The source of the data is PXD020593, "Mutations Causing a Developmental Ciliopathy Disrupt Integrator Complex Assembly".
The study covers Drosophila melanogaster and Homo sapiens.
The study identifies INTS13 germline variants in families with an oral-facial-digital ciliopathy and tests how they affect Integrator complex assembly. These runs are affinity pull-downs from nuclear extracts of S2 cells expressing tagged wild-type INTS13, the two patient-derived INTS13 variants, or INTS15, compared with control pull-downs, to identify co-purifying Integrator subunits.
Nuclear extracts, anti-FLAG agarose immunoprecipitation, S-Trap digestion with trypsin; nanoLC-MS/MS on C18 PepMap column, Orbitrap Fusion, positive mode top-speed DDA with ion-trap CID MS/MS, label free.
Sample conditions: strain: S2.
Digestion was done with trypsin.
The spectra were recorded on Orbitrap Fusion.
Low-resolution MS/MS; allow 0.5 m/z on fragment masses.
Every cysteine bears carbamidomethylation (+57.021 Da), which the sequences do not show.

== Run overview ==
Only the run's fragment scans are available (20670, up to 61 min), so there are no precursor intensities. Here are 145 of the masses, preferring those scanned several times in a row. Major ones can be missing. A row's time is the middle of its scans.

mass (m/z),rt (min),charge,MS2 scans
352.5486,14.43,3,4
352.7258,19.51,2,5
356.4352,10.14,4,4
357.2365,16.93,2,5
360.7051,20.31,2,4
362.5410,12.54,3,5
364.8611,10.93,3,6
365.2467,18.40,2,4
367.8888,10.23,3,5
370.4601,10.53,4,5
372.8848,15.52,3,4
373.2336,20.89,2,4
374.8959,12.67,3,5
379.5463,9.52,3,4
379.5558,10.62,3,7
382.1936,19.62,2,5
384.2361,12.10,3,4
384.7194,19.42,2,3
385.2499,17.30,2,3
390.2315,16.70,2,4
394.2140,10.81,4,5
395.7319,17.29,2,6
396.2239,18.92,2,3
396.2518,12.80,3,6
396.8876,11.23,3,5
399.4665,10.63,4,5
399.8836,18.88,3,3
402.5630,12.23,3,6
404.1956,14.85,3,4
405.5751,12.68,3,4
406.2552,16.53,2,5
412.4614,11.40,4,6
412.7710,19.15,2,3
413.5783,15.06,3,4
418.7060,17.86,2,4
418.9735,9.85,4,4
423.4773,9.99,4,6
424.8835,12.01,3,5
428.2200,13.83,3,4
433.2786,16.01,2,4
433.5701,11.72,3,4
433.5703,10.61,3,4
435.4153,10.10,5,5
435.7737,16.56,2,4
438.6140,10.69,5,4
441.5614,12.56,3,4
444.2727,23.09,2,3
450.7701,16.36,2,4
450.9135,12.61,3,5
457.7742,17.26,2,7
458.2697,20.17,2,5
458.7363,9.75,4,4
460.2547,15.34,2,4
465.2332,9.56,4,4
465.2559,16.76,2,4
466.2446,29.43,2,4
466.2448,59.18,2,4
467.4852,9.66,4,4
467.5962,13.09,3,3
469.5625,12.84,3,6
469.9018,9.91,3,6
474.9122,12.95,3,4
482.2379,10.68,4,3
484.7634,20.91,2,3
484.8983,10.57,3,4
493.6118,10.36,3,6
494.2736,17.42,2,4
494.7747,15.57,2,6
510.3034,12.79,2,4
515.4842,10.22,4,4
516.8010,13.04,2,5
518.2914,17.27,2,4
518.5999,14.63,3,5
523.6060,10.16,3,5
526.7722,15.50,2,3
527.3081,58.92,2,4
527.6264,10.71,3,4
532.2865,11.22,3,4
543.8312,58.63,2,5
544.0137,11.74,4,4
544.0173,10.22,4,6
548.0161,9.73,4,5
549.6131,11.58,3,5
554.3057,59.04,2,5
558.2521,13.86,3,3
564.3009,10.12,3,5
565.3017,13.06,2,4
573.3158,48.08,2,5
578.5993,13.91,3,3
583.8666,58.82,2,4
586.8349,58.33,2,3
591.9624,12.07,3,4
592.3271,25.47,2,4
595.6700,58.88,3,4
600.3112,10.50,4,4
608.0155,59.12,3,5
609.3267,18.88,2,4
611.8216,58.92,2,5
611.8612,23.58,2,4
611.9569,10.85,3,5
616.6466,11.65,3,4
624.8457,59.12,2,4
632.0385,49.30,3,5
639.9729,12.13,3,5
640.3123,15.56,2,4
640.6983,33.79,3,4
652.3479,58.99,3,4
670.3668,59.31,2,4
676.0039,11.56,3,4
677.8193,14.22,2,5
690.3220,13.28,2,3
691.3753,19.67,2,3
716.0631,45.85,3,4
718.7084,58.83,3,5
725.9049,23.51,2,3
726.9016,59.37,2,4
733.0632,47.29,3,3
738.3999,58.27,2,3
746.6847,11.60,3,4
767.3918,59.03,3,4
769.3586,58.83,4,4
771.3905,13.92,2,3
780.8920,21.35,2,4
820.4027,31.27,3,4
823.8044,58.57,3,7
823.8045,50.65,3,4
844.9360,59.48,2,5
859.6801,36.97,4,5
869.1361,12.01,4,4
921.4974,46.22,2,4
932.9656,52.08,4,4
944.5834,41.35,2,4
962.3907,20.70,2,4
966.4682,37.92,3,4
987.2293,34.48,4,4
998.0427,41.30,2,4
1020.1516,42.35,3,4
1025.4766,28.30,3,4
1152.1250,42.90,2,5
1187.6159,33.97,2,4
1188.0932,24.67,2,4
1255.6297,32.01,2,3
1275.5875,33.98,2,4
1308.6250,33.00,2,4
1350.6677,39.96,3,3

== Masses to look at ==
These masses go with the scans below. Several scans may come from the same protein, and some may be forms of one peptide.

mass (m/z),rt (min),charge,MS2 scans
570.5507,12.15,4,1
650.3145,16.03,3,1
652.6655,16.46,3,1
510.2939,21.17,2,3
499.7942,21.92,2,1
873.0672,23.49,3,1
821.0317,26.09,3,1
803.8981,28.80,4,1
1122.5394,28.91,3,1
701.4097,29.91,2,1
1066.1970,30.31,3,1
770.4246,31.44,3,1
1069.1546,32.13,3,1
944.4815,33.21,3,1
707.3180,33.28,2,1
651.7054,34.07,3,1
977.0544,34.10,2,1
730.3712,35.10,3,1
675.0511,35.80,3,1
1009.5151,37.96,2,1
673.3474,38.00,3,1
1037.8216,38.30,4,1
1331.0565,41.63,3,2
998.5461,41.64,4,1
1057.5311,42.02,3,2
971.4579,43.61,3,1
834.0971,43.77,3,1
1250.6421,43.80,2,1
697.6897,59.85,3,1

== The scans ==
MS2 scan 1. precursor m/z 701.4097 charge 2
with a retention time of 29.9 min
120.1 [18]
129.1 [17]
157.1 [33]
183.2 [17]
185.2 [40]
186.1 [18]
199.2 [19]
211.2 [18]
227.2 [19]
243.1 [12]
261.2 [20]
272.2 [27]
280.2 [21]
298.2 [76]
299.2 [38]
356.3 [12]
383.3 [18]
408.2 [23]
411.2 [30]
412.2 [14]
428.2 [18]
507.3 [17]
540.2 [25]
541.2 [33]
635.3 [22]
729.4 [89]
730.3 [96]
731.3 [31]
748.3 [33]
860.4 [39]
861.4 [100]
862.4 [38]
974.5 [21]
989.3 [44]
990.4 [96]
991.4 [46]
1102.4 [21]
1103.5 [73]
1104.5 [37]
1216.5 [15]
Identified fragments: 861.4 y7+ | 1103.5 y9+ | 862.4 y7+ isotope | 1104.5 y9+ isotope | 541.2 b5+ | 748.3 y6+ | 411.2 b4-NH3+ | 408.2 y3+ | 635.3 y5+ | 974.5 y8+ | 261.2 y2+ | 120.1 Imm-F | 428.2 b4+ | 507.3 y4+ | 129.1 y1-H2O+ | 243.1 y2-H2O+
Proposed sequence: IGQELLIQVFNK
Assignment confidence: secure, 99%
Source protein: Transcription initiation factor TFIID subunit 2 (Taf2, Q24325)

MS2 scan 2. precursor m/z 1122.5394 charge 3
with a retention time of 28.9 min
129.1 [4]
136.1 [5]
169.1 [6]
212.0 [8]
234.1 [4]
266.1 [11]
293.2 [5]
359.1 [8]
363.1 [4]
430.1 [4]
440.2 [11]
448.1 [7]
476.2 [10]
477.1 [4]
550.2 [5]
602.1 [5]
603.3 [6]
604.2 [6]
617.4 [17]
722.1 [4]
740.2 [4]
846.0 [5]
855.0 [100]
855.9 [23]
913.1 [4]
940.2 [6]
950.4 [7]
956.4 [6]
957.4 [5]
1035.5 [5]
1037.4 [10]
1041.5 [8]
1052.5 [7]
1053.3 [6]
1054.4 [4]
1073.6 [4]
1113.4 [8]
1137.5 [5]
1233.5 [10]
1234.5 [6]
Identified fragments: 855.0 y18++ | 617.4 y13++ | 1037.4 y11+ | 1233.5 y13+ | 950.4 y10+ | 1234.5 y13+ isotope | 940.2 b8+ | 1035.5 b9-H2O+ | 293.2 b2+ | 846.0 y18-H2O++ | 129.1 y1-H2O+ | 234.1 y2+
Proposed sequence: YEEQYGGIILDCSQPPAPLPVSGTNQSAASSK with an M+1 precursor
Assignment confidence: probable, 90%
Source protein: Transcription initiation factor TFIID subunit 2 (Taf2, Q24325)

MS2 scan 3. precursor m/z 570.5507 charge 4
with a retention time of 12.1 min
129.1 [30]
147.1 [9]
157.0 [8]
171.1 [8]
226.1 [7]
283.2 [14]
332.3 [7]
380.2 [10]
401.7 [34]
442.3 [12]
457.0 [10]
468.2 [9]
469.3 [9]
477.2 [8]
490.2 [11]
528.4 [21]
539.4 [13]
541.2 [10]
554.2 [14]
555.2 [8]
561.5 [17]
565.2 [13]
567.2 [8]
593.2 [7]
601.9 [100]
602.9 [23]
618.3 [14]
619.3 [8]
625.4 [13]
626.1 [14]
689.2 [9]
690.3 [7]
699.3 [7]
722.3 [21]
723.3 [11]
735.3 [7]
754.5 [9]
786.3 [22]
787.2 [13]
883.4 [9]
Identified fragments: 601.9 b13++ | 401.7 b13+++ | 786.3 y8+ | 528.4 b12++ | 561.5 y5+ | 283.2 b3+ or b7++ | 618.3 y6+ | 539.4 y11++ | 565.2 b7+ | 787.2 y8+ isotope | 442.3 y9++ | 490.2 y4+ | 380.2 b9++ | 883.4 y9+ | 689.2 y7+ | 468.2 b6+ | 157.0 y1-H2O+ | 171.1 b4++ | 699.3 b15++ | 226.1 b2+
Proposed sequence: KPGGAGPPPKPAM(ox)PPPPAGAAM(ox)PR
Assignment confidence: secure, 99%
Source protein: Epidermal growth factor receptor pathway substrate clone 15, isoform A (Eps-15, Q9W111)

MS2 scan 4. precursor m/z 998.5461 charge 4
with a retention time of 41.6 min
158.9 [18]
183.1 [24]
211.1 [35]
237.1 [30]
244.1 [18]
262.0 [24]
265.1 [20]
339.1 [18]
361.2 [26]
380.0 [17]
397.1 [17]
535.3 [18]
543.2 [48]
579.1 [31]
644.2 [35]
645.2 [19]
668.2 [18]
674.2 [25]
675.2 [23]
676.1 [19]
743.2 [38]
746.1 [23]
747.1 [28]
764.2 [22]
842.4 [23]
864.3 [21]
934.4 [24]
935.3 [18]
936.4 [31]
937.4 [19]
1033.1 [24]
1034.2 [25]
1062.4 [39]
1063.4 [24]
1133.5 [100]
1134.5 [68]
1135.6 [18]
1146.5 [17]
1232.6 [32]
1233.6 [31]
Identified fragments: 1133.5 b23++ | 543.2 y5+ | 743.2 y7+ | 211.1 b2+ | 644.2 y6+ | 936.4 b10+ | 361.2 b8++ | 183.1 a2+ | 1033.1 y20++ | 842.4 y8+ | 864.3 y16++ | 645.2 y6+ isotope | 937.4 b10+ isotope | 535.3 b6+ | 158.9 Imm-W | 1146.5 b12+ or y22++
Proposed sequence: IPPVGAVSSQPLIQTDPLIPIGAPVMANADWVVTPADLK
Assignment confidence: probable, 90%
Source protein: Epidermal growth factor receptor pathway substrate clone 15, isoform A (Eps-15, Q9W111)

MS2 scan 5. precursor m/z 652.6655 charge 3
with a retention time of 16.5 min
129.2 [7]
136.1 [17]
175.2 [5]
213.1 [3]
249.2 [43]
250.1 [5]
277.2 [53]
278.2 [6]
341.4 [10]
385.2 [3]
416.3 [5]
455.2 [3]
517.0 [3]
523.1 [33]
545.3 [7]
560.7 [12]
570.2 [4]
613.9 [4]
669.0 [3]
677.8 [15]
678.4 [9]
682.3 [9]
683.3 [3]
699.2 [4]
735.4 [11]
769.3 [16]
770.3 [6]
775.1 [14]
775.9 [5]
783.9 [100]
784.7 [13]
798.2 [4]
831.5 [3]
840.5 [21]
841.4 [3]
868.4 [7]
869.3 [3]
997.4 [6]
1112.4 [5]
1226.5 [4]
Identified fragments: 783.9 y13++ | 277.2 b2+ | 249.2 a2+ | 523.1 y13+++ | 840.5 y14++ | 136.1 Imm-Y | 769.3 y6+ | 677.8 y11++ | 775.1 y13-H2O++ | 560.7 y14+++ | 735.4 y12++ | 682.3 y5+ | 545.3 y4+ | 868.4 y7+ | 997.4 y8+ | 770.3 y6+ isotope | 175.2 y1+ | 416.3 y3+ | 1112.4 y9+ | 613.9 y10++ | 1226.5 y10+ | 683.3 y5+ isotope | 385.2 y6++ | 869.3 y7+ isotope | 831.5 y14-H2O++
Proposed sequence: YLIPDKNDEVSHEQLR
Assignment confidence: secure, 99%
Source protein: LD46502p (qkr58E-3, Q95TJ8)

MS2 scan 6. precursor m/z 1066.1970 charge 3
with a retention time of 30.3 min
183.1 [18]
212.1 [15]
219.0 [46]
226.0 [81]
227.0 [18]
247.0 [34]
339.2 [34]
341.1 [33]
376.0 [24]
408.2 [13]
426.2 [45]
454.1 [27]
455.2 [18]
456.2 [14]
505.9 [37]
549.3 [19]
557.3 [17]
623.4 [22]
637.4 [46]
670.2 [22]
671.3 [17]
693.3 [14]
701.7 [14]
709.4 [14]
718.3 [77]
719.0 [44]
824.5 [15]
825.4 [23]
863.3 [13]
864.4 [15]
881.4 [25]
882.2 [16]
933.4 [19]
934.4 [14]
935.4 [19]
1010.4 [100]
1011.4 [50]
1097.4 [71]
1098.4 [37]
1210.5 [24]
Identified fragments: 1010.4 y9+ | 718.3 y13++ | 1097.4 y10+ | 1011.4 y9+ isotope | 219.0 a2+ | 1098.4 y10+ isotope | 505.9 y9++ | 247.0 b2+ | 881.4 b15++ | 376.0 b3+ | 1210.5 y11+ | 670.2 y6+ | 549.3 y10++ | 557.3 y5+
Proposed sequence: DMEPLGWIHTQPNELPQLSPQDITTHAK
Assignment confidence: probable, 90%
Source protein: Pre-mRNA-processing-splicing factor 8 (Prp8, A1Z8U0)

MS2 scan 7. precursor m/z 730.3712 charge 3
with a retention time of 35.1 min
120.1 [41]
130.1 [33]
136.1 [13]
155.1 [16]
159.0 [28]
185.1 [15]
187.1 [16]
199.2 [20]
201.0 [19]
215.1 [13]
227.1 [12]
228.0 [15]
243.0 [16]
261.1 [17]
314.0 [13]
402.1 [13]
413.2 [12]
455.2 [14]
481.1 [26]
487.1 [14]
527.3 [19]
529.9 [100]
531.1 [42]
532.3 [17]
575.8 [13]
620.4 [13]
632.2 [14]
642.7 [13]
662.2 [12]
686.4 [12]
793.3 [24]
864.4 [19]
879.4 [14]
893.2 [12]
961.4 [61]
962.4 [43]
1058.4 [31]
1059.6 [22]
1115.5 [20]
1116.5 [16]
Identified fragments: 529.9 y9++ | 961.4 y8+ | 962.4 y8+ isotope | 120.1 Imm-F | 1058.4 y9+ | 159.0 Imm-W | 481.1 y8++ | 793.3 y6+ | 1059.6 y9+ isotope | 1115.5 y10+ | 864.4 y7+ | 1116.5 y10+ isotope | 662.2 y5+ | 413.2 b4+
Proposed sequence: VANQMVASWSGPPAMLNIFR
Assignment confidence: probable, 90%
Source protein: Transcription initiation factor TFIID subunit 2 (Taf2, Q24325)

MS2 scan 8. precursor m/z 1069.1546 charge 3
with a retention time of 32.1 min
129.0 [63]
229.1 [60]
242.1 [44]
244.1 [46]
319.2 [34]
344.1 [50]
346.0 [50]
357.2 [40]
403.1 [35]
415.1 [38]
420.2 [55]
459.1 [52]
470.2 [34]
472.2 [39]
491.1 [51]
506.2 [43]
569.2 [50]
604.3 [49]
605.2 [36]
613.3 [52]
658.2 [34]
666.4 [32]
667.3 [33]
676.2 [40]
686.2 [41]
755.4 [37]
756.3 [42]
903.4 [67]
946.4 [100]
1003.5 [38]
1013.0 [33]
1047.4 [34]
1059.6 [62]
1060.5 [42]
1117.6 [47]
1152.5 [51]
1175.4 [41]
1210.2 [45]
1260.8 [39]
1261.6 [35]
Identified fragments: 946.4 y17++ | 903.4 y9+ | 129.0 b2+ | 1059.6 y19++ | 420.2 y4+ | 1152.5 y21++ | 491.1 y5+ | 569.2 b6-H2O+ | 604.3 y6+ | 1210.2 y22++ | 242.1 b3+ | 686.2 b7+ | 357.2 b4+ | 472.2 b5+ | 1260.8 y23++ | 1003.5 y18++ | 319.2 y3+
Proposed sequence: GALDDDVTDADIISCVEFNHDGELLATGDK
Assignment confidence: secure, 99%
Source protein: Protein phosphatase PP2A 55 kDa regulatory subunit (tws, P36872)

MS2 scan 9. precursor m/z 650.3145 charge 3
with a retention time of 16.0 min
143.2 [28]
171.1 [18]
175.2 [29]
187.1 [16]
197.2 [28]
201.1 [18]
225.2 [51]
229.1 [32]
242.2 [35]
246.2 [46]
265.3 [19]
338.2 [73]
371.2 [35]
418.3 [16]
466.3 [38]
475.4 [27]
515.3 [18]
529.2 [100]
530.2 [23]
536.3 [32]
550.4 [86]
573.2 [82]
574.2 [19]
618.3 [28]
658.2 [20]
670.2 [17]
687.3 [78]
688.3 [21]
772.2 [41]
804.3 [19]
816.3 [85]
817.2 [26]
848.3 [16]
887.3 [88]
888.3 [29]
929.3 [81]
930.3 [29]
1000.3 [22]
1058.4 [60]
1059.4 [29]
Identified fragments: 529.2 y4+ | 887.3 y7+ | 338.2 b3+ | 225.2 b2+ | 772.2 y6+ | 466.3 b9-H2O++ | 536.3 b5+ | 888.3 y7+ isotope | 175.2 y1+ | 197.2 a2+ | 475.4 b9++ | 530.2 y4+ isotope | 1000.3 y8+ | 658.2 y5+ | 265.3 y4++ | 848.3 b8+
Proposed sequence: SHLPTPTNTLDNEPQER
Assignment confidence: secure, 99%
Source protein: Transcription initiation factor TFIID subunit 2 (Taf2, Q24325)

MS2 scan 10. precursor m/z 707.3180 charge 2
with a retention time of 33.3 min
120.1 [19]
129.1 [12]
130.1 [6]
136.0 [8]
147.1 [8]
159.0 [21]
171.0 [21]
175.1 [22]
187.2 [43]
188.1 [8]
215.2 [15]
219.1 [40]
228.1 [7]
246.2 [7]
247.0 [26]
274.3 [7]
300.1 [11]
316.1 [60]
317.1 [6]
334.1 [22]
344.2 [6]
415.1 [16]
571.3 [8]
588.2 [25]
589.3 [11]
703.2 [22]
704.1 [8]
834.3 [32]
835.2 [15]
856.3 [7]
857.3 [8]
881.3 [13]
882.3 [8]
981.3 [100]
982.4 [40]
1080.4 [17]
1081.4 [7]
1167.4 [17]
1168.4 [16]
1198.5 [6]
Identified fragments: 981.3 y7+ | 316.1 b3-H2O+ | 219.1 a2+ | 982.4 y7+ isotope | 834.3 y6+ | 247.0 b2+ | 588.2 y4+ | 334.1 b3+ | 703.2 y5+ | 175.1 y1+ | 159.0 Imm-W | 120.1 Imm-F | 1080.4 y8+ | 1167.4 y9+ | 415.1 b4-H2O+ | 835.2 y6+ isotope | 589.3 y4+ isotope | 704.1 y5+ isotope | 571.3 y4-NH3+ | 1081.4 y8+ isotope | 274.3 y2+
Proposed sequence: DMSVFMDQWVR
Assignment confidence: secure, 99%
Source protein: Transcription initiation factor TFIID subunit 2 (Taf2, Q24325)

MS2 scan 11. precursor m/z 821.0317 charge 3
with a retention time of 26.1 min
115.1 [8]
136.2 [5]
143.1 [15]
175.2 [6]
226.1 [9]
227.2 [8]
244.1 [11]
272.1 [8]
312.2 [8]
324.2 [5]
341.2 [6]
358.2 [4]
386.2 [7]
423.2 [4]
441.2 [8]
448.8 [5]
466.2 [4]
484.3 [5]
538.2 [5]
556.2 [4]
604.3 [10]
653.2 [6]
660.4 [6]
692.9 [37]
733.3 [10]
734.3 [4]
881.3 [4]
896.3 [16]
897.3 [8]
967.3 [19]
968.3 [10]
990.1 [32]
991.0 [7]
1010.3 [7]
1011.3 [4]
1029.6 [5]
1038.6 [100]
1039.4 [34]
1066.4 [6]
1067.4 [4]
Identified fragments: 1038.6 y17++ | 692.9 y17+++ | 990.1 y16++ | 967.3 y7+ | 896.3 y6+ | 143.1 b2+ | 244.1 a3+ | 604.3 y4+ | 733.3 y5+ | 968.3 y7+ isotope | 312.2 y2+ | 897.3 y6+ isotope | 441.2 y3+ | 115.1 a2+ | 272.1 b3+ | 386.2 b4+ | 175.2 y1+ | 1029.6 y17-H2O++ | 136.2 Imm-Y | 448.8 y6++ | 484.3 y7++ | 734.3 y5+ isotope | 423.2 y3-H2O+ | 466.2 b5-NH3+
Proposed sequence: AAENPPEVDDVEEVAYEYEHR
Assignment confidence: secure, 99%
Source protein: LD46502p (qkr58E-3, Q95TJ8)

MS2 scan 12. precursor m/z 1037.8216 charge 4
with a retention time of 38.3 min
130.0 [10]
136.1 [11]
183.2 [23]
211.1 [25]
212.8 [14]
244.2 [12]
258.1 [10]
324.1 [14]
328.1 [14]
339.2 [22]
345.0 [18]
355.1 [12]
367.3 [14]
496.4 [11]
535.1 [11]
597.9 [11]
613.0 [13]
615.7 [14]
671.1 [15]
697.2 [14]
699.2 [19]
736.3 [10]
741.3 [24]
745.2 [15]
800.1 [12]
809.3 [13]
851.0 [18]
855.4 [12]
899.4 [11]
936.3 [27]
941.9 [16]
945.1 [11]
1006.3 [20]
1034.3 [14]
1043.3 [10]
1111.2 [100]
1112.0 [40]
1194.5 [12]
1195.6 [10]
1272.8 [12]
Identified fragments: 1111.2 y21++ | 936.3 b10+ | 211.1 b2+ | 741.3 y21+++ | 699.2 y6+ | 851.0 b17++ | 941.9 y17++ | 800.1 y7+ | 1272.8 y24++ | 899.4 y8+ | 535.1 b6+
Proposed sequence: IPPVGAVSSQPLIQTDPLIPIGAPVMANADWVVTPADLKR with an M+1 precursor
Assignment confidence: probable, 90%
Source protein: Epidermal growth factor receptor pathway substrate clone 15, isoform A (Eps-15, Q9W111)

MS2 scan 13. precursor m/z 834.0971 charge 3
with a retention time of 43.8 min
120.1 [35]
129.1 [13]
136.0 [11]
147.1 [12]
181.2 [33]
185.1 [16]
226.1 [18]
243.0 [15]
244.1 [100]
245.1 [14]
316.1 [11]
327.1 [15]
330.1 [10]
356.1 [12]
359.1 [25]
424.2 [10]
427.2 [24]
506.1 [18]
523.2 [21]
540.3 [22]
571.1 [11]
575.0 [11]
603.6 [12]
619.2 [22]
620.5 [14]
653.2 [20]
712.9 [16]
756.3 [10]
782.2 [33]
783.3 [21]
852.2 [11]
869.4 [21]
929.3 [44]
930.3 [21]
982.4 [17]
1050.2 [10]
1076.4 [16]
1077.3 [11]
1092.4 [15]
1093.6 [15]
Identified fragments: 244.1 y2+ | 929.3 y7+ | 120.1 Imm-F | 782.2 y6+ | 359.1 y3+ | 427.2 b4+ | 540.3 b5+ | 619.2 y5+ | 523.2 b5-NH3+ | 869.4 b8+ | 930.3 y7+ isotope | 783.3 y6+ isotope | 653.2 b6+ | 506.1 y4+ | 226.1 y2-H2O+ | 982.4 b9+ | 1076.4 y8+ | 185.1 b2+ | 712.9 b13++ | 147.1 y1+ | 136.0 Imm-Y | 1077.3 y8+ isotope
Proposed sequence: LANQLLTDLVDNNFFYLFDPK
Assignment confidence: secure, 99%
Source protein: Pre-mRNA-processing-splicing factor 8 (Prp8, A1Z8U0)

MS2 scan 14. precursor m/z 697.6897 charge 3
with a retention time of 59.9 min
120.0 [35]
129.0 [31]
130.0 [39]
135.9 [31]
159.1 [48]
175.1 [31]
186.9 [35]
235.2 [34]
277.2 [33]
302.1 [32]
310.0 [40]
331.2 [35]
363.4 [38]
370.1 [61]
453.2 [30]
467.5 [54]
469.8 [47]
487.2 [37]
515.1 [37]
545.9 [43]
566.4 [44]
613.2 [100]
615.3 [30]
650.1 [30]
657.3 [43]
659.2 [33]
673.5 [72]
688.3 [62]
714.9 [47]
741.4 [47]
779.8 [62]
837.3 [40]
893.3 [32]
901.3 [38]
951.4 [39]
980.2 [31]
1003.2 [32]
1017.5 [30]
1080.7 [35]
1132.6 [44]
Identified fragments: no ion series assigned
Proposed sequence: unidentified

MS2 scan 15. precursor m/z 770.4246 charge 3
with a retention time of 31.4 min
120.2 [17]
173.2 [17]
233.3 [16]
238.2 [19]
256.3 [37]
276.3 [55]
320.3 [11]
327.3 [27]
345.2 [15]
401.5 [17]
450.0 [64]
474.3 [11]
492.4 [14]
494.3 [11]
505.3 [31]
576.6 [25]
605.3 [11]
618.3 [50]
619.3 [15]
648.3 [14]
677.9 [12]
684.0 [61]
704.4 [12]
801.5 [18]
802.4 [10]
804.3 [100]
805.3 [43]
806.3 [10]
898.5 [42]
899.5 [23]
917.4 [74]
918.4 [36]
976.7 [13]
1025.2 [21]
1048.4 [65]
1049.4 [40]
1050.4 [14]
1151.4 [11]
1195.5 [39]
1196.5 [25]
Identified fragments: 450.0 y8++ | 684.0 y18+++ | 898.5 y8+ | 899.5 y8+ isotope | 1025.2 y18++ | 801.5 y7+ | 120.2 Imm-F | 401.5 y7++ | 233.3 a2+ | 976.7 y17++ | 704.4 y6+ | 494.3 y4+ | 802.4 y7+ isotope
Proposed sequence: LFPPWIKPSDTEPPPLLAYK
Assignment confidence: probable, 90%
Source protein: Pre-mRNA-processing-splicing factor 8 (Prp8, A1Z8U0)

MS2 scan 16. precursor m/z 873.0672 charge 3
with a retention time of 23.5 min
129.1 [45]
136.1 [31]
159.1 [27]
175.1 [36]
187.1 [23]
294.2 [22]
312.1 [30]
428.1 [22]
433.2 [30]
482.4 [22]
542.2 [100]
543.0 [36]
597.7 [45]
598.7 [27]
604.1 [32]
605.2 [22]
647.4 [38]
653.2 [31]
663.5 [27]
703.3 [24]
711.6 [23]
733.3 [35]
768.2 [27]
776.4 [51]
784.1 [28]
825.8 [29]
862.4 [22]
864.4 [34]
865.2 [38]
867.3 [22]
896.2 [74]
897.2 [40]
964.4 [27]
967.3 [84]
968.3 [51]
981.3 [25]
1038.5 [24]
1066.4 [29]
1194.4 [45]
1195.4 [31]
Against scan 11, the neutral mass is about 156.11 Da heavier. The peaks in common include scan 11's y1+, y2+, y4+, y5+, y6+, y7+ and y17++. Shifted by that mass: that scan's b3+ to 428.1 (b4+ here), b4+ to 542.2 (b5+ here).
Identified fragments: 542.2 b5+ | 967.3 y7+ | 896.2 y6+ | 968.3 y7+ isotope | 776.4 b14++ | 129.1 a1+ | 1194.4 b11+ | 597.7 b11++ | 897.2 y6+ isotope | 647.4 b12++ | 865.2 b8+ | 543.0 b5+ isotope | 175.1 y1+ | 733.3 y5+ | 604.1 y4+ | 136.1 Imm-Y | 433.2 b8++ | 312.1 y2+ | 825.8 b15++ | 1066.4 y8+ | 964.4 b9+ | 981.3 y16-NH3++ or y16-H2O++ | 1038.5 y17++ | 711.6 b13++ | 428.1 b4+ | 867.3 prec-H2O+++ | 294.2 y2-H2O+
Proposed sequence: RAAENPPEVDDVEEVAYEYEHR
Assignment confidence: secure, 99%
Source protein: LD46502p (qkr58E-3, Q95TJ8)

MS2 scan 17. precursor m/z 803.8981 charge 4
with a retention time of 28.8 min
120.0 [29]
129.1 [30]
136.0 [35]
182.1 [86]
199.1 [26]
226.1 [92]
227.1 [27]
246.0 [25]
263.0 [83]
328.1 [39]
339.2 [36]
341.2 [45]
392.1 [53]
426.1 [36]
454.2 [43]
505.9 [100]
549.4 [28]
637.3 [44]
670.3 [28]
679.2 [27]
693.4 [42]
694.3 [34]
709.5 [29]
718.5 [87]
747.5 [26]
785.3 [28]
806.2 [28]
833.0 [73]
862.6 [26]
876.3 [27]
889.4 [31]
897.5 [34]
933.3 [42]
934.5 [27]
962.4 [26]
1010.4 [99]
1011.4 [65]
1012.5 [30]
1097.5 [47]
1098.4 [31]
Relative to scan 6, the neutral mass is about 15.99 Da heavier. Recurring here: that scan's y6+, y9+, y9++, y10+, y10++ and y13++. Moved by the same mass, divided by the ion's charge: scan 6's b2+ to 263.0, b3+ to 392.1, b15++ to 889.4.
Identified fragments: 505.9 y9++ | 1010.4 y9+ | 718.5 y13++ | 263.0 b2+ | 833.0 b14++ | 1011.4 y9+ isotope | 392.1 b3+ | 1097.5 y10+ | 889.4 b15++ | 1098.4 y10+ isotope | 129.1 y1-H2O+ | 785.3 y7+ | 549.4 y10++ | 670.3 y6+ | 246.0 b2-NH3+
Proposed sequence: DM(ox)EPLGWIHTQPNELPQLSPQDITTHAK
Assignment confidence: probable, 90%
Source protein: Pre-mRNA-processing-splicing factor 8 (Prp8, A1Z8U0)

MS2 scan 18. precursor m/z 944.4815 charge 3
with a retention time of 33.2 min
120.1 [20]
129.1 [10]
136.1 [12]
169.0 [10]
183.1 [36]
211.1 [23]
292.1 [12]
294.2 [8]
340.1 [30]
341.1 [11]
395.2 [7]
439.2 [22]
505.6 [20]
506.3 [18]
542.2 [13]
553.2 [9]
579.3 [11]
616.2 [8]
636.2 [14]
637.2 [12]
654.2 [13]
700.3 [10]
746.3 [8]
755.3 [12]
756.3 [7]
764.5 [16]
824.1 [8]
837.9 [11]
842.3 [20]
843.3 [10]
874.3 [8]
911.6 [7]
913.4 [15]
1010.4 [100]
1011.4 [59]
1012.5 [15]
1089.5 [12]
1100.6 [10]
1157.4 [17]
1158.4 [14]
Identified fragments: 1010.4 y10+ | 1011.4 y10+ isotope | 183.1 a2+ | 340.1 b3+ | 211.1 b2+ | 439.2 b4+ | 842.3 y8+ | 120.1 Imm-F | 505.6 y10++ | 1157.4 y11+ | 764.5 b13++ | 913.4 y9+ | 636.2 b6-H2O+ | 1158.4 y11+ isotope | 542.2 y4+ | 654.2 b6+ | 136.1 Imm-Y | 755.3 y7+ | 1089.5 y19++ or b10-H2O+ | 837.9 b14++ | 579.3 y11++ | 843.3 y8+ isotope | 700.3 b12++ | 129.1 y1-H2O+ | 553.2 b5+ | 294.2 y2+ | 874.3 y23+++ | 756.3 y7+ isotope | 395.2 y3+ | 911.6 b15++
Proposed sequence: PIEVNTPDKLEYQFFPASGGVFTFK
Assignment confidence: secure, 99%
Source protein: LD46156p (CG10527, Q8MR08)

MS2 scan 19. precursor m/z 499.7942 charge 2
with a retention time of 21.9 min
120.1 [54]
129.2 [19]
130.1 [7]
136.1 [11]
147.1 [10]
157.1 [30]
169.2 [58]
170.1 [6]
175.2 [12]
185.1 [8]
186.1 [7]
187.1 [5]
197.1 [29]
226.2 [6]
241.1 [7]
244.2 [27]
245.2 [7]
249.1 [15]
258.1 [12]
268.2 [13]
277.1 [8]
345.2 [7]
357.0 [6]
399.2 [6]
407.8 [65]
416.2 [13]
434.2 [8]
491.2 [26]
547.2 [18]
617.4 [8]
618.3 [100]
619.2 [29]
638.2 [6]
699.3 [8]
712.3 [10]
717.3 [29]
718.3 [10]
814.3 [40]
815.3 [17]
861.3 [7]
Identified fragments: 618.3 y6+ | 407.8 y8++ | 814.3 y8+ | 157.1 a2+ | 717.3 y7+ | 619.2 y6+ isotope | 547.2 y5+ | 815.3 y8+ isotope | 416.2 y4+ | 175.2 y1+ | 718.3 y7+ isotope | 434.2 b5-H2O+ | 699.3 y7-H2O+ | 185.1 b2+ | 345.2 y3+ | 399.2 y4-NH3+
Proposed sequence: AIPVAMAGLR
Assignment confidence: secure, 99%
Source protein: Transcription initiation factor TFIID subunit 2 (Taf2, Q24325)

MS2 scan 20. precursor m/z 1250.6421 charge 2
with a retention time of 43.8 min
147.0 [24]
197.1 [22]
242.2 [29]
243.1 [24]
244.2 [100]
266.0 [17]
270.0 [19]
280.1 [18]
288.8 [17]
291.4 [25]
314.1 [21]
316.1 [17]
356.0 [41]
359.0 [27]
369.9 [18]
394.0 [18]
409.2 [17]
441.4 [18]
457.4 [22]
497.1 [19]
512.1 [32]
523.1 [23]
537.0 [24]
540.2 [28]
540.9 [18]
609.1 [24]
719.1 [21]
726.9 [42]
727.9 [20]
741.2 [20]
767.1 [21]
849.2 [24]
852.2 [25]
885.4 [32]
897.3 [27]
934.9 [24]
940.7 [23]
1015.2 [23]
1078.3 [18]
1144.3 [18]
The same neutral mass as scan 13, in a different charge state and at about the same time. The peaks in common include that scan's b5+, y1+, y2+ and y3+.
Identified fragments: 244.2 y2+ | 512.1 a5+ | 540.2 b5+ | 359.0 y3+ | 852.2 b8-NH3+ | 147.0 y1+ | 523.1 b5-NH3+ | 409.2 b4-H2O+
Proposed sequence: LANQLLTDLVDNNFFYLFDPK
Assignment confidence: uncertain, 60%
Source protein: Pre-mRNA-processing-splicing factor 8 (Prp8, A1Z8U0), if the peptide is right

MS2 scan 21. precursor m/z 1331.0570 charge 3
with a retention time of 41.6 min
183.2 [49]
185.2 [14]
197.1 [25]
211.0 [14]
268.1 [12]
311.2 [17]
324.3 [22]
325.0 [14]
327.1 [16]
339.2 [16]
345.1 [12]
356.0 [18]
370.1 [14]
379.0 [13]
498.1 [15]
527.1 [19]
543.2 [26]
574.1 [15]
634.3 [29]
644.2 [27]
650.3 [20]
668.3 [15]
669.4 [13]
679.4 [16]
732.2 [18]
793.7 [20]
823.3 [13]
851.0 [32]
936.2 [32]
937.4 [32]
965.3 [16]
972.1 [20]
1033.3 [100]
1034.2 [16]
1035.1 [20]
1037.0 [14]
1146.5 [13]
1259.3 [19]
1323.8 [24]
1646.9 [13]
The same neutral mass as scan 4, at another charge and at about the same time. Shared peaks include that scan's b2+, b10+, y5+ and y6+.
Identified fragments: 1033.3 b11+ or y20++ | 183.2 a2+ | 936.2 b10+ | 851.0 b17++ | 634.3 b7+ | 644.2 y6+ | 543.2 y5+ | 1259.3 b13+ | 211.0 b2+ | 379.0 a4+ | 1146.5 b12+ | 268.1 b6++
Proposed sequence: IPPVGAVSSQPLIQTDPLIPIGAPVMANADWVVTPADLK
Assignment confidence: uncertain, 60%
Source protein: Epidermal growth factor receptor pathway substrate clone 15, isoform A (Eps-15, Q9W111), if the peptide is right

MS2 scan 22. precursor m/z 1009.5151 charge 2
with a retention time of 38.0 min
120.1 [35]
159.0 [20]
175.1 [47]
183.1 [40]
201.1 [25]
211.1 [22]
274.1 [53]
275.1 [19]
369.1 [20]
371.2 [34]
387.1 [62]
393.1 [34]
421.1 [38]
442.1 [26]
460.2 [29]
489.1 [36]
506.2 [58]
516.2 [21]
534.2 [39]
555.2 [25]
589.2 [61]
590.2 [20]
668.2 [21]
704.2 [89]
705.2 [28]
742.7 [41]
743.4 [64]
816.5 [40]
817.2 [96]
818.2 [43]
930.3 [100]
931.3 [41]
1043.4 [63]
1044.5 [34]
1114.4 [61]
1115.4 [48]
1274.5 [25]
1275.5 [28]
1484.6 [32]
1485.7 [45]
Identified fragments: 930.3 y8+ | 817.2 y7+ | 704.2 y6+ | 743.4 y13++ | 1043.4 y9+ | 387.1 b4+ | 589.2 y5+ | 1114.4 y10+ | 506.2 a5+ | 1115.4 y10+ isotope | 175.1 y1+ | 818.2 y7+ isotope | 931.3 y8+ isotope | 816.5 y14++ | 183.1 b2-H2O+ | 534.2 b5+ | 120.1 Imm-F | 1044.5 y9+ isotope | 1484.6 y13+ | 460.2 y4+ | 705.2 y6+ isotope | 442.1 y4-H2O+ | 1274.5 y11+ | 201.1 b2+ | 516.2 b5-H2O+ | 590.2 y5+ isotope | 369.1 b4-H2O+
Proposed sequence: LSADFPLCALLIDEAVDR
Assignment confidence: secure, 99%
Source protein: LD46502p (qkr58E-3, Q95TJ8)

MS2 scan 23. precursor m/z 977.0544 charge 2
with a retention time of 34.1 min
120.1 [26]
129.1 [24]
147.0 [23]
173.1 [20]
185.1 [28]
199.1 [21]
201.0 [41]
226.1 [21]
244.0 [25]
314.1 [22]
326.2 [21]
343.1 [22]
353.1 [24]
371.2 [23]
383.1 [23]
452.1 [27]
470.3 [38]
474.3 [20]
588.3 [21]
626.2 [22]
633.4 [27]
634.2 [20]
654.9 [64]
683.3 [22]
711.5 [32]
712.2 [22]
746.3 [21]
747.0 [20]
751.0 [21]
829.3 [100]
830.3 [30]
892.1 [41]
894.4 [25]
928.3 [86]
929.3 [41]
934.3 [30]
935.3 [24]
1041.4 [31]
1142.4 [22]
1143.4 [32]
Identified fragments: 829.3 y7+ | 928.3 y8+ | 201.0 b2+ | 929.3 y8+ isotope | 470.3 b5+ | 1041.4 y9+ | 830.3 y7+ isotope | 452.1 b5-H2O+ | 894.4 b9-H2O+ | 353.1 b4-H2O+ | 371.2 b4+ | 1142.4 y10+ | 343.1 a4+ | 314.1 b3+ | 173.1 a2+
Proposed sequence: SIIGVVELTIVPNSENLR
Assignment confidence: probable, 90%
Source protein: Transcription initiation factor TFIID subunit 2 (Taf2, Q24325)

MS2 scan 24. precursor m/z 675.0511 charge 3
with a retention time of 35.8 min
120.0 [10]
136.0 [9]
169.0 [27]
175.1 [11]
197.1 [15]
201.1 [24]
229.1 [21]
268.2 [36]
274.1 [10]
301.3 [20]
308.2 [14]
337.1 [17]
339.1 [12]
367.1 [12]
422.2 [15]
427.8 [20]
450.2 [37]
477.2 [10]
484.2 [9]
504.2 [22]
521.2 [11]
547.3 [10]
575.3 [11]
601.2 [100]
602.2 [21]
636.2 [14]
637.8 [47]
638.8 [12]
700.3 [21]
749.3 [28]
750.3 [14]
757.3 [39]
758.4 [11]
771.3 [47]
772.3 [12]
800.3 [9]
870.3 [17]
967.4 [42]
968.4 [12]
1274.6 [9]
Identified fragments: 601.2 y5+ | 771.3 y7+ | 637.8 y12++ | 967.4 y9+ | 749.3 b8+ | 201.1 a2+ | 504.2 y4+ | 229.1 b2+ | 602.2 y5+ isotope | 700.3 y6+ | 301.3 y5++ | 870.3 y8+ | 636.2 b7+ | 750.3 b8+ isotope | 772.3 y7+ isotope | 968.4 y9+ isotope | 175.1 y1+ | 484.2 y9++ | 1274.6 y12+ | 800.3 b17-H2O++ or b17-NH3++
Proposed sequence: DIAPPAAIPPLPVAVPPMTR
Assignment confidence: secure, 99%
Source protein: Epidermal growth factor receptor pathway substrate clone 15, isoform A (Eps-15, Q9W111)

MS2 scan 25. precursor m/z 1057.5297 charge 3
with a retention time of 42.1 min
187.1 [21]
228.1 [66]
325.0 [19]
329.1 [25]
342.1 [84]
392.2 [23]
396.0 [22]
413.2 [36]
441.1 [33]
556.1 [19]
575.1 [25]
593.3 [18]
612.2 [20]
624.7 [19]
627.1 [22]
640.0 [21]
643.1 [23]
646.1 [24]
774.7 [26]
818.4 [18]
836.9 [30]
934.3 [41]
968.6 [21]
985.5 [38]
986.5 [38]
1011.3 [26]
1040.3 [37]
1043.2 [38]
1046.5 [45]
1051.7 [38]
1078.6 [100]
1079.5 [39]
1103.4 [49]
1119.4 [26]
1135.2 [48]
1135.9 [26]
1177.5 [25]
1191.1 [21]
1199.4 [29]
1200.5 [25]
Identified fragments: 1078.6 y19++ | 342.1 b3+ | 228.1 b2+ | 1135.2 y20++ | 985.5 y17++ | 1043.2 y18++ | 1051.7 prec-H2O+++ | 1040.3 y9+ | 441.1 b4+ | 836.9 y14++ | 1199.4 y21++ or b22-H2O++ | 1177.5 y10+ | 643.1 y5+ | 627.1 b6+ | 325.0 b3-NH3+ | 556.1 b5+ | 624.7 y11++
Proposed sequence: LNNVDAFQLADGLQYIFAHVGQLTGM(ox)YR
Assignment confidence: secure, 99%
Source protein: Pre-mRNA-processing-splicing factor 8 (Prp8, A1Z8U0)

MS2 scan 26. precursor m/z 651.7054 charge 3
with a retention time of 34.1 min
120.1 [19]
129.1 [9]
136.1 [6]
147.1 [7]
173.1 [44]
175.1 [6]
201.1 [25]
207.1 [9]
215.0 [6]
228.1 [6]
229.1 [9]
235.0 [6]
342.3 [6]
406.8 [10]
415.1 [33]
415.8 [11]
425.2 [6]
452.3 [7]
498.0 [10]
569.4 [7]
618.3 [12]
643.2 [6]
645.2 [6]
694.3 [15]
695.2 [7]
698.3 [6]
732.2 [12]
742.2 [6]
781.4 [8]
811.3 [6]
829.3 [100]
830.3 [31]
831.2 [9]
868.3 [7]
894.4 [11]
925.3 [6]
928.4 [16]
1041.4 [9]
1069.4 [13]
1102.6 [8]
Same neutral mass as scan 23, in a different charge state and at about the same time. Recurring here: that scan's b2+, y7+, y8+ and y9+.
Identified fragments: 829.3 y7+ | 173.1 a2+ | 415.1 y7++ | 830.3 y7+ isotope | 201.1 b2+ | 928.4 y8+ | 732.2 y6+ | 618.3 y5+ | 894.4 b9-H2O+ | 1041.4 y9+ | 452.3 b5-H2O+ | 569.4 b6+ | 698.3 b7+ | 742.2 y13++ | 175.1 y1+
Proposed sequence: SIIGVVELTIVPNSENLR
Assignment confidence: secure, 99%
Source protein: Transcription initiation factor TFIID subunit 2 (Taf2, Q24325)

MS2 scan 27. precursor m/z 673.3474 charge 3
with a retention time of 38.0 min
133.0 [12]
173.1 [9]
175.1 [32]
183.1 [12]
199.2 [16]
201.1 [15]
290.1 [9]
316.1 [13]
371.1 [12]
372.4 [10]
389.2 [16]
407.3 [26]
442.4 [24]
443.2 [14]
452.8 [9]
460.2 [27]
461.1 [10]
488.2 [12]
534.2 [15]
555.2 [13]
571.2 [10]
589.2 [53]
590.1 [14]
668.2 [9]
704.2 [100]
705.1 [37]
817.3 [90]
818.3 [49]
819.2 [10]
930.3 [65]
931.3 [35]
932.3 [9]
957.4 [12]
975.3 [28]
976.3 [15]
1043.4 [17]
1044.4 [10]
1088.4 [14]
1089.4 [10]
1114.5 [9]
Same neutral mass as scan 22, in a different charge state and at about the same time. Recurring here: scan 22's y1+, y4+, y5+, y6+, y7+, y8+, y9+ and y10+.
Identified fragments: 704.2 y6+ | 817.3 y7+ | 930.3 y8+ | 589.2 y5+ | 818.3 y7+ isotope | 705.1 y6+ isotope | 931.3 y8+ isotope | 175.1 y1+ | 975.3 b9+ | 460.2 y4+ | 1043.4 y9+ | 389.2 y3+ | 201.1 b2+ | 976.3 b9+ isotope | 534.2 b5+ | 590.1 y5+ isotope | 1088.4 b10+ | 316.1 b6++ | 957.4 b9-H2O+ | 183.1 b2-H2O+ | 371.1 y3-H2O+ | 488.2 b9++ | 1089.4 b10+ isotope | 1044.4 y9+ isotope | 461.1 y4+ isotope | 571.2 y5-H2O+ | 1114.5 y10+ | 173.1 a2+ | 452.8 b8++ | 290.1 y2+
Proposed sequence: LSADFPLCALLIDEAVDR
Assignment confidence: secure, 99%
Source protein: LD46502p (qkr58E-3, Q95TJ8)

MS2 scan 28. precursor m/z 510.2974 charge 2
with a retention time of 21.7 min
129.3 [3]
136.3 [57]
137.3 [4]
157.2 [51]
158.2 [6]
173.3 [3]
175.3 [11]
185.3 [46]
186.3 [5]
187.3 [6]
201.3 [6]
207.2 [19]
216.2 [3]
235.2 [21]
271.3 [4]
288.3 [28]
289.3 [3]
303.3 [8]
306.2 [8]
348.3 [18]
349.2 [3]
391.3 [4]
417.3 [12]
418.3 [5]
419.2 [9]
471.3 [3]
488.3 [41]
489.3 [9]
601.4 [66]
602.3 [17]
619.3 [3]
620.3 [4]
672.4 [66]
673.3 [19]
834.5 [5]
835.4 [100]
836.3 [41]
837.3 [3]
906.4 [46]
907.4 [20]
Identified fragments: 835.4 y7+ | 672.4 y6+ | 601.4 y5+ | 136.3 Imm-Y | 157.2 a2+ | 906.4 y8+ | 185.3 b2+ | 836.3 y7+ isotope | 488.3 y4+ | 288.3 y2+ | 907.4 y8+ isotope | 673.3 y6+ isotope | 348.3 b3+ | 602.3 y5+ isotope | 417.3 y3+ | 175.3 y1+ | 419.2 b4+ | 489.3 y4+ isotope | 391.3 a4+ | 271.3 y2-NH3+ | 471.3 y4-NH3+
Proposed sequence: IAYALAEIR
Assignment confidence: secure, 99%
Source protein: LD46502p (qkr58E-3, Q95TJ8)

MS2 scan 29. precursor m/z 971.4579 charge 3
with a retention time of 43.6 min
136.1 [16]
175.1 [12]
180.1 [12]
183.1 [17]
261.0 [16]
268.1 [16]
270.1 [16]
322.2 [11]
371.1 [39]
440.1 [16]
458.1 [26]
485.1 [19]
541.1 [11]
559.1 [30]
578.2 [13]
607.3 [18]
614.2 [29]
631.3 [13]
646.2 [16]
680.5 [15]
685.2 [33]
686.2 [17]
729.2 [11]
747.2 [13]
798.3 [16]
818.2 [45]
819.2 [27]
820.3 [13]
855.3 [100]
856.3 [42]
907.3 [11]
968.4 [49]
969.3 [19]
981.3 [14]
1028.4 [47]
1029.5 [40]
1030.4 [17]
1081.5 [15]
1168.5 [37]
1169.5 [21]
Identified fragments: 855.3 y7+ | 968.4 y8+ | 818.2 b9-H2O+ | 856.3 y7+ isotope | 371.1 b4-H2O+ | 1168.5 y10+ | 685.2 y5+ | 559.1 b6-H2O+ | 614.2 y4+ | 819.2 b9-H2O+ isotope | 458.1 b5-H2O+ | 1169.5 y10+ isotope | 485.1 y3+ | 969.3 y8+ isotope | 183.1 b2-H2O+ | 686.2 y5+ isotope | 136.1 Imm-Y | 270.1 b3-H2O+ | 798.3 y6+ | 1081.5 y9+ | 747.2 b8-H2O+ | 175.1 y1+ | 907.3 b10+ | 322.2 y2+ | 541.1 y9++
Proposed sequence: (ac)-SASTSTSTAASQDACYISLLGLAEYFR
Assignment confidence: probable, 90%
Source protein: MAU2 chromatid cohesion factor homolog (Mau2, Q9VFC0)

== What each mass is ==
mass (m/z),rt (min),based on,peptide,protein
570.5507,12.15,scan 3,KPGGAGPPPKPAM(ox)PPPPAGAAM(ox)PR,Eps-15
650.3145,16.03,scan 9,SHLPTPTNTLDNEPQER,Taf2
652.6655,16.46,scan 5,YLIPDKNDEVSHEQLR,qkr58E-3
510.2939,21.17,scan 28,IAYALAEIR,qkr58E-3
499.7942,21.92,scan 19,AIPVAMAGLR,Taf2
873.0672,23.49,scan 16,RAAENPPEVDDVEEVAYEYEHR,qkr58E-3
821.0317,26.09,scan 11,AAENPPEVDDVEEVAYEYEHR,qkr58E-3
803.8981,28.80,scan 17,DM(ox)EPLGWIHTQPNELPQLSPQDITTHAK,Prp8
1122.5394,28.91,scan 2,YEEQYGGIILDCSQPPAPLPVSGTNQSAASSK with an M+1 precursor,Taf2
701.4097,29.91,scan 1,IGQELLIQVFNK,Taf2
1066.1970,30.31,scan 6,DMEPLGWIHTQPNELPQLSPQDITTHAK,Prp8
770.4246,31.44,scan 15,LFPPWIKPSDTEPPPLLAYK,Prp8
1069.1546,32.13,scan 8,GALDDDVTDADIISCVEFNHDGELLATGDK,tws
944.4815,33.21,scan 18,PIEVNTPDKLEYQFFPASGGVFTFK,LD46156p (Q8MR08)
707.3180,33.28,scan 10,DMSVFMDQWVR,Taf2
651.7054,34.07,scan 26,SIIGVVELTIVPNSENLR,Taf2
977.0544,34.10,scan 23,SIIGVVELTIVPNSENLR,Taf2
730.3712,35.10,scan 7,VANQMVASWSGPPAMLNIFR,Taf2
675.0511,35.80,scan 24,DIAPPAAIPPLPVAVPPMTR,Eps-15
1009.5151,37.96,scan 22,LSADFPLCALLIDEAVDR,qkr58E-3
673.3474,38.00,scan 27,LSADFPLCALLIDEAVDR,qkr58E-3
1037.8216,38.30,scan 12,IPPVGAVSSQPLIQTDPLIPIGAPVMANADWVVTPADLKR with an M+1 precursor,Eps-15
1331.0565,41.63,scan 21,IPPVGAVSSQPLIQTDPLIPIGAPVMANADWVVTPADLK (uncertain),"Eps-15, if the peptide is right"
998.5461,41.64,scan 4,IPPVGAVSSQPLIQTDPLIPIGAPVMANADWVVTPADLK,Eps-15
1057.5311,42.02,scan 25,LNNVDAFQLADGLQYIFAHVGQLTGM(ox)YR,Prp8
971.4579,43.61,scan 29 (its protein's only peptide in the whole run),(ac)-SASTSTSTAASQDACYISLLGLAEYFR,Mau2 (rests on one peptide)
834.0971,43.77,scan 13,LANQLLTDLVDNNFFYLFDPK,Prp8
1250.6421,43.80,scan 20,LANQLLTDLVDNNFFYLFDPK (uncertain),"Prp8, if the peptide is right"
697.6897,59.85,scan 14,unassigned,-

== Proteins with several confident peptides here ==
- Scans 1, 2, 7, 9, 10, 19, 23 and 26: 7 peptides of Transcription initiation factor TFIID subunit 2 (Taf2, Q24325). These scans cover residues 33-50, 397-428, 467-478, 517-527, 708-727, 755-764 and 1026-1042 of its 1221 residues.
- Scans 3, 4, 12 and 24: 4 peptides of Epidermal growth factor receptor pathway substrate clone 15, isoform A (Eps-15, Q9W111). These scans cover residues 216-239 and 258-317 of its 1253 residues. Scan 21 may belong here too.
- Scans 5, 11, 16, 22, 27 and 28: 5 peptides of LD46502p (qkr58E-3, Q95TJ8). These scans cover residues 42-59, 171-179, 181-196 and 241-262 of its 320 residues.
- Scans 6, 13, 15, 17 and 25: 4 peptides of Pre-mRNA-processing-splicing factor 8 (Prp8, A1Z8U0). These scans cover residues 300-320, 626-653, 995-1014 and 2231-2258 of its 2396 residues. Scan 20 may belong here too.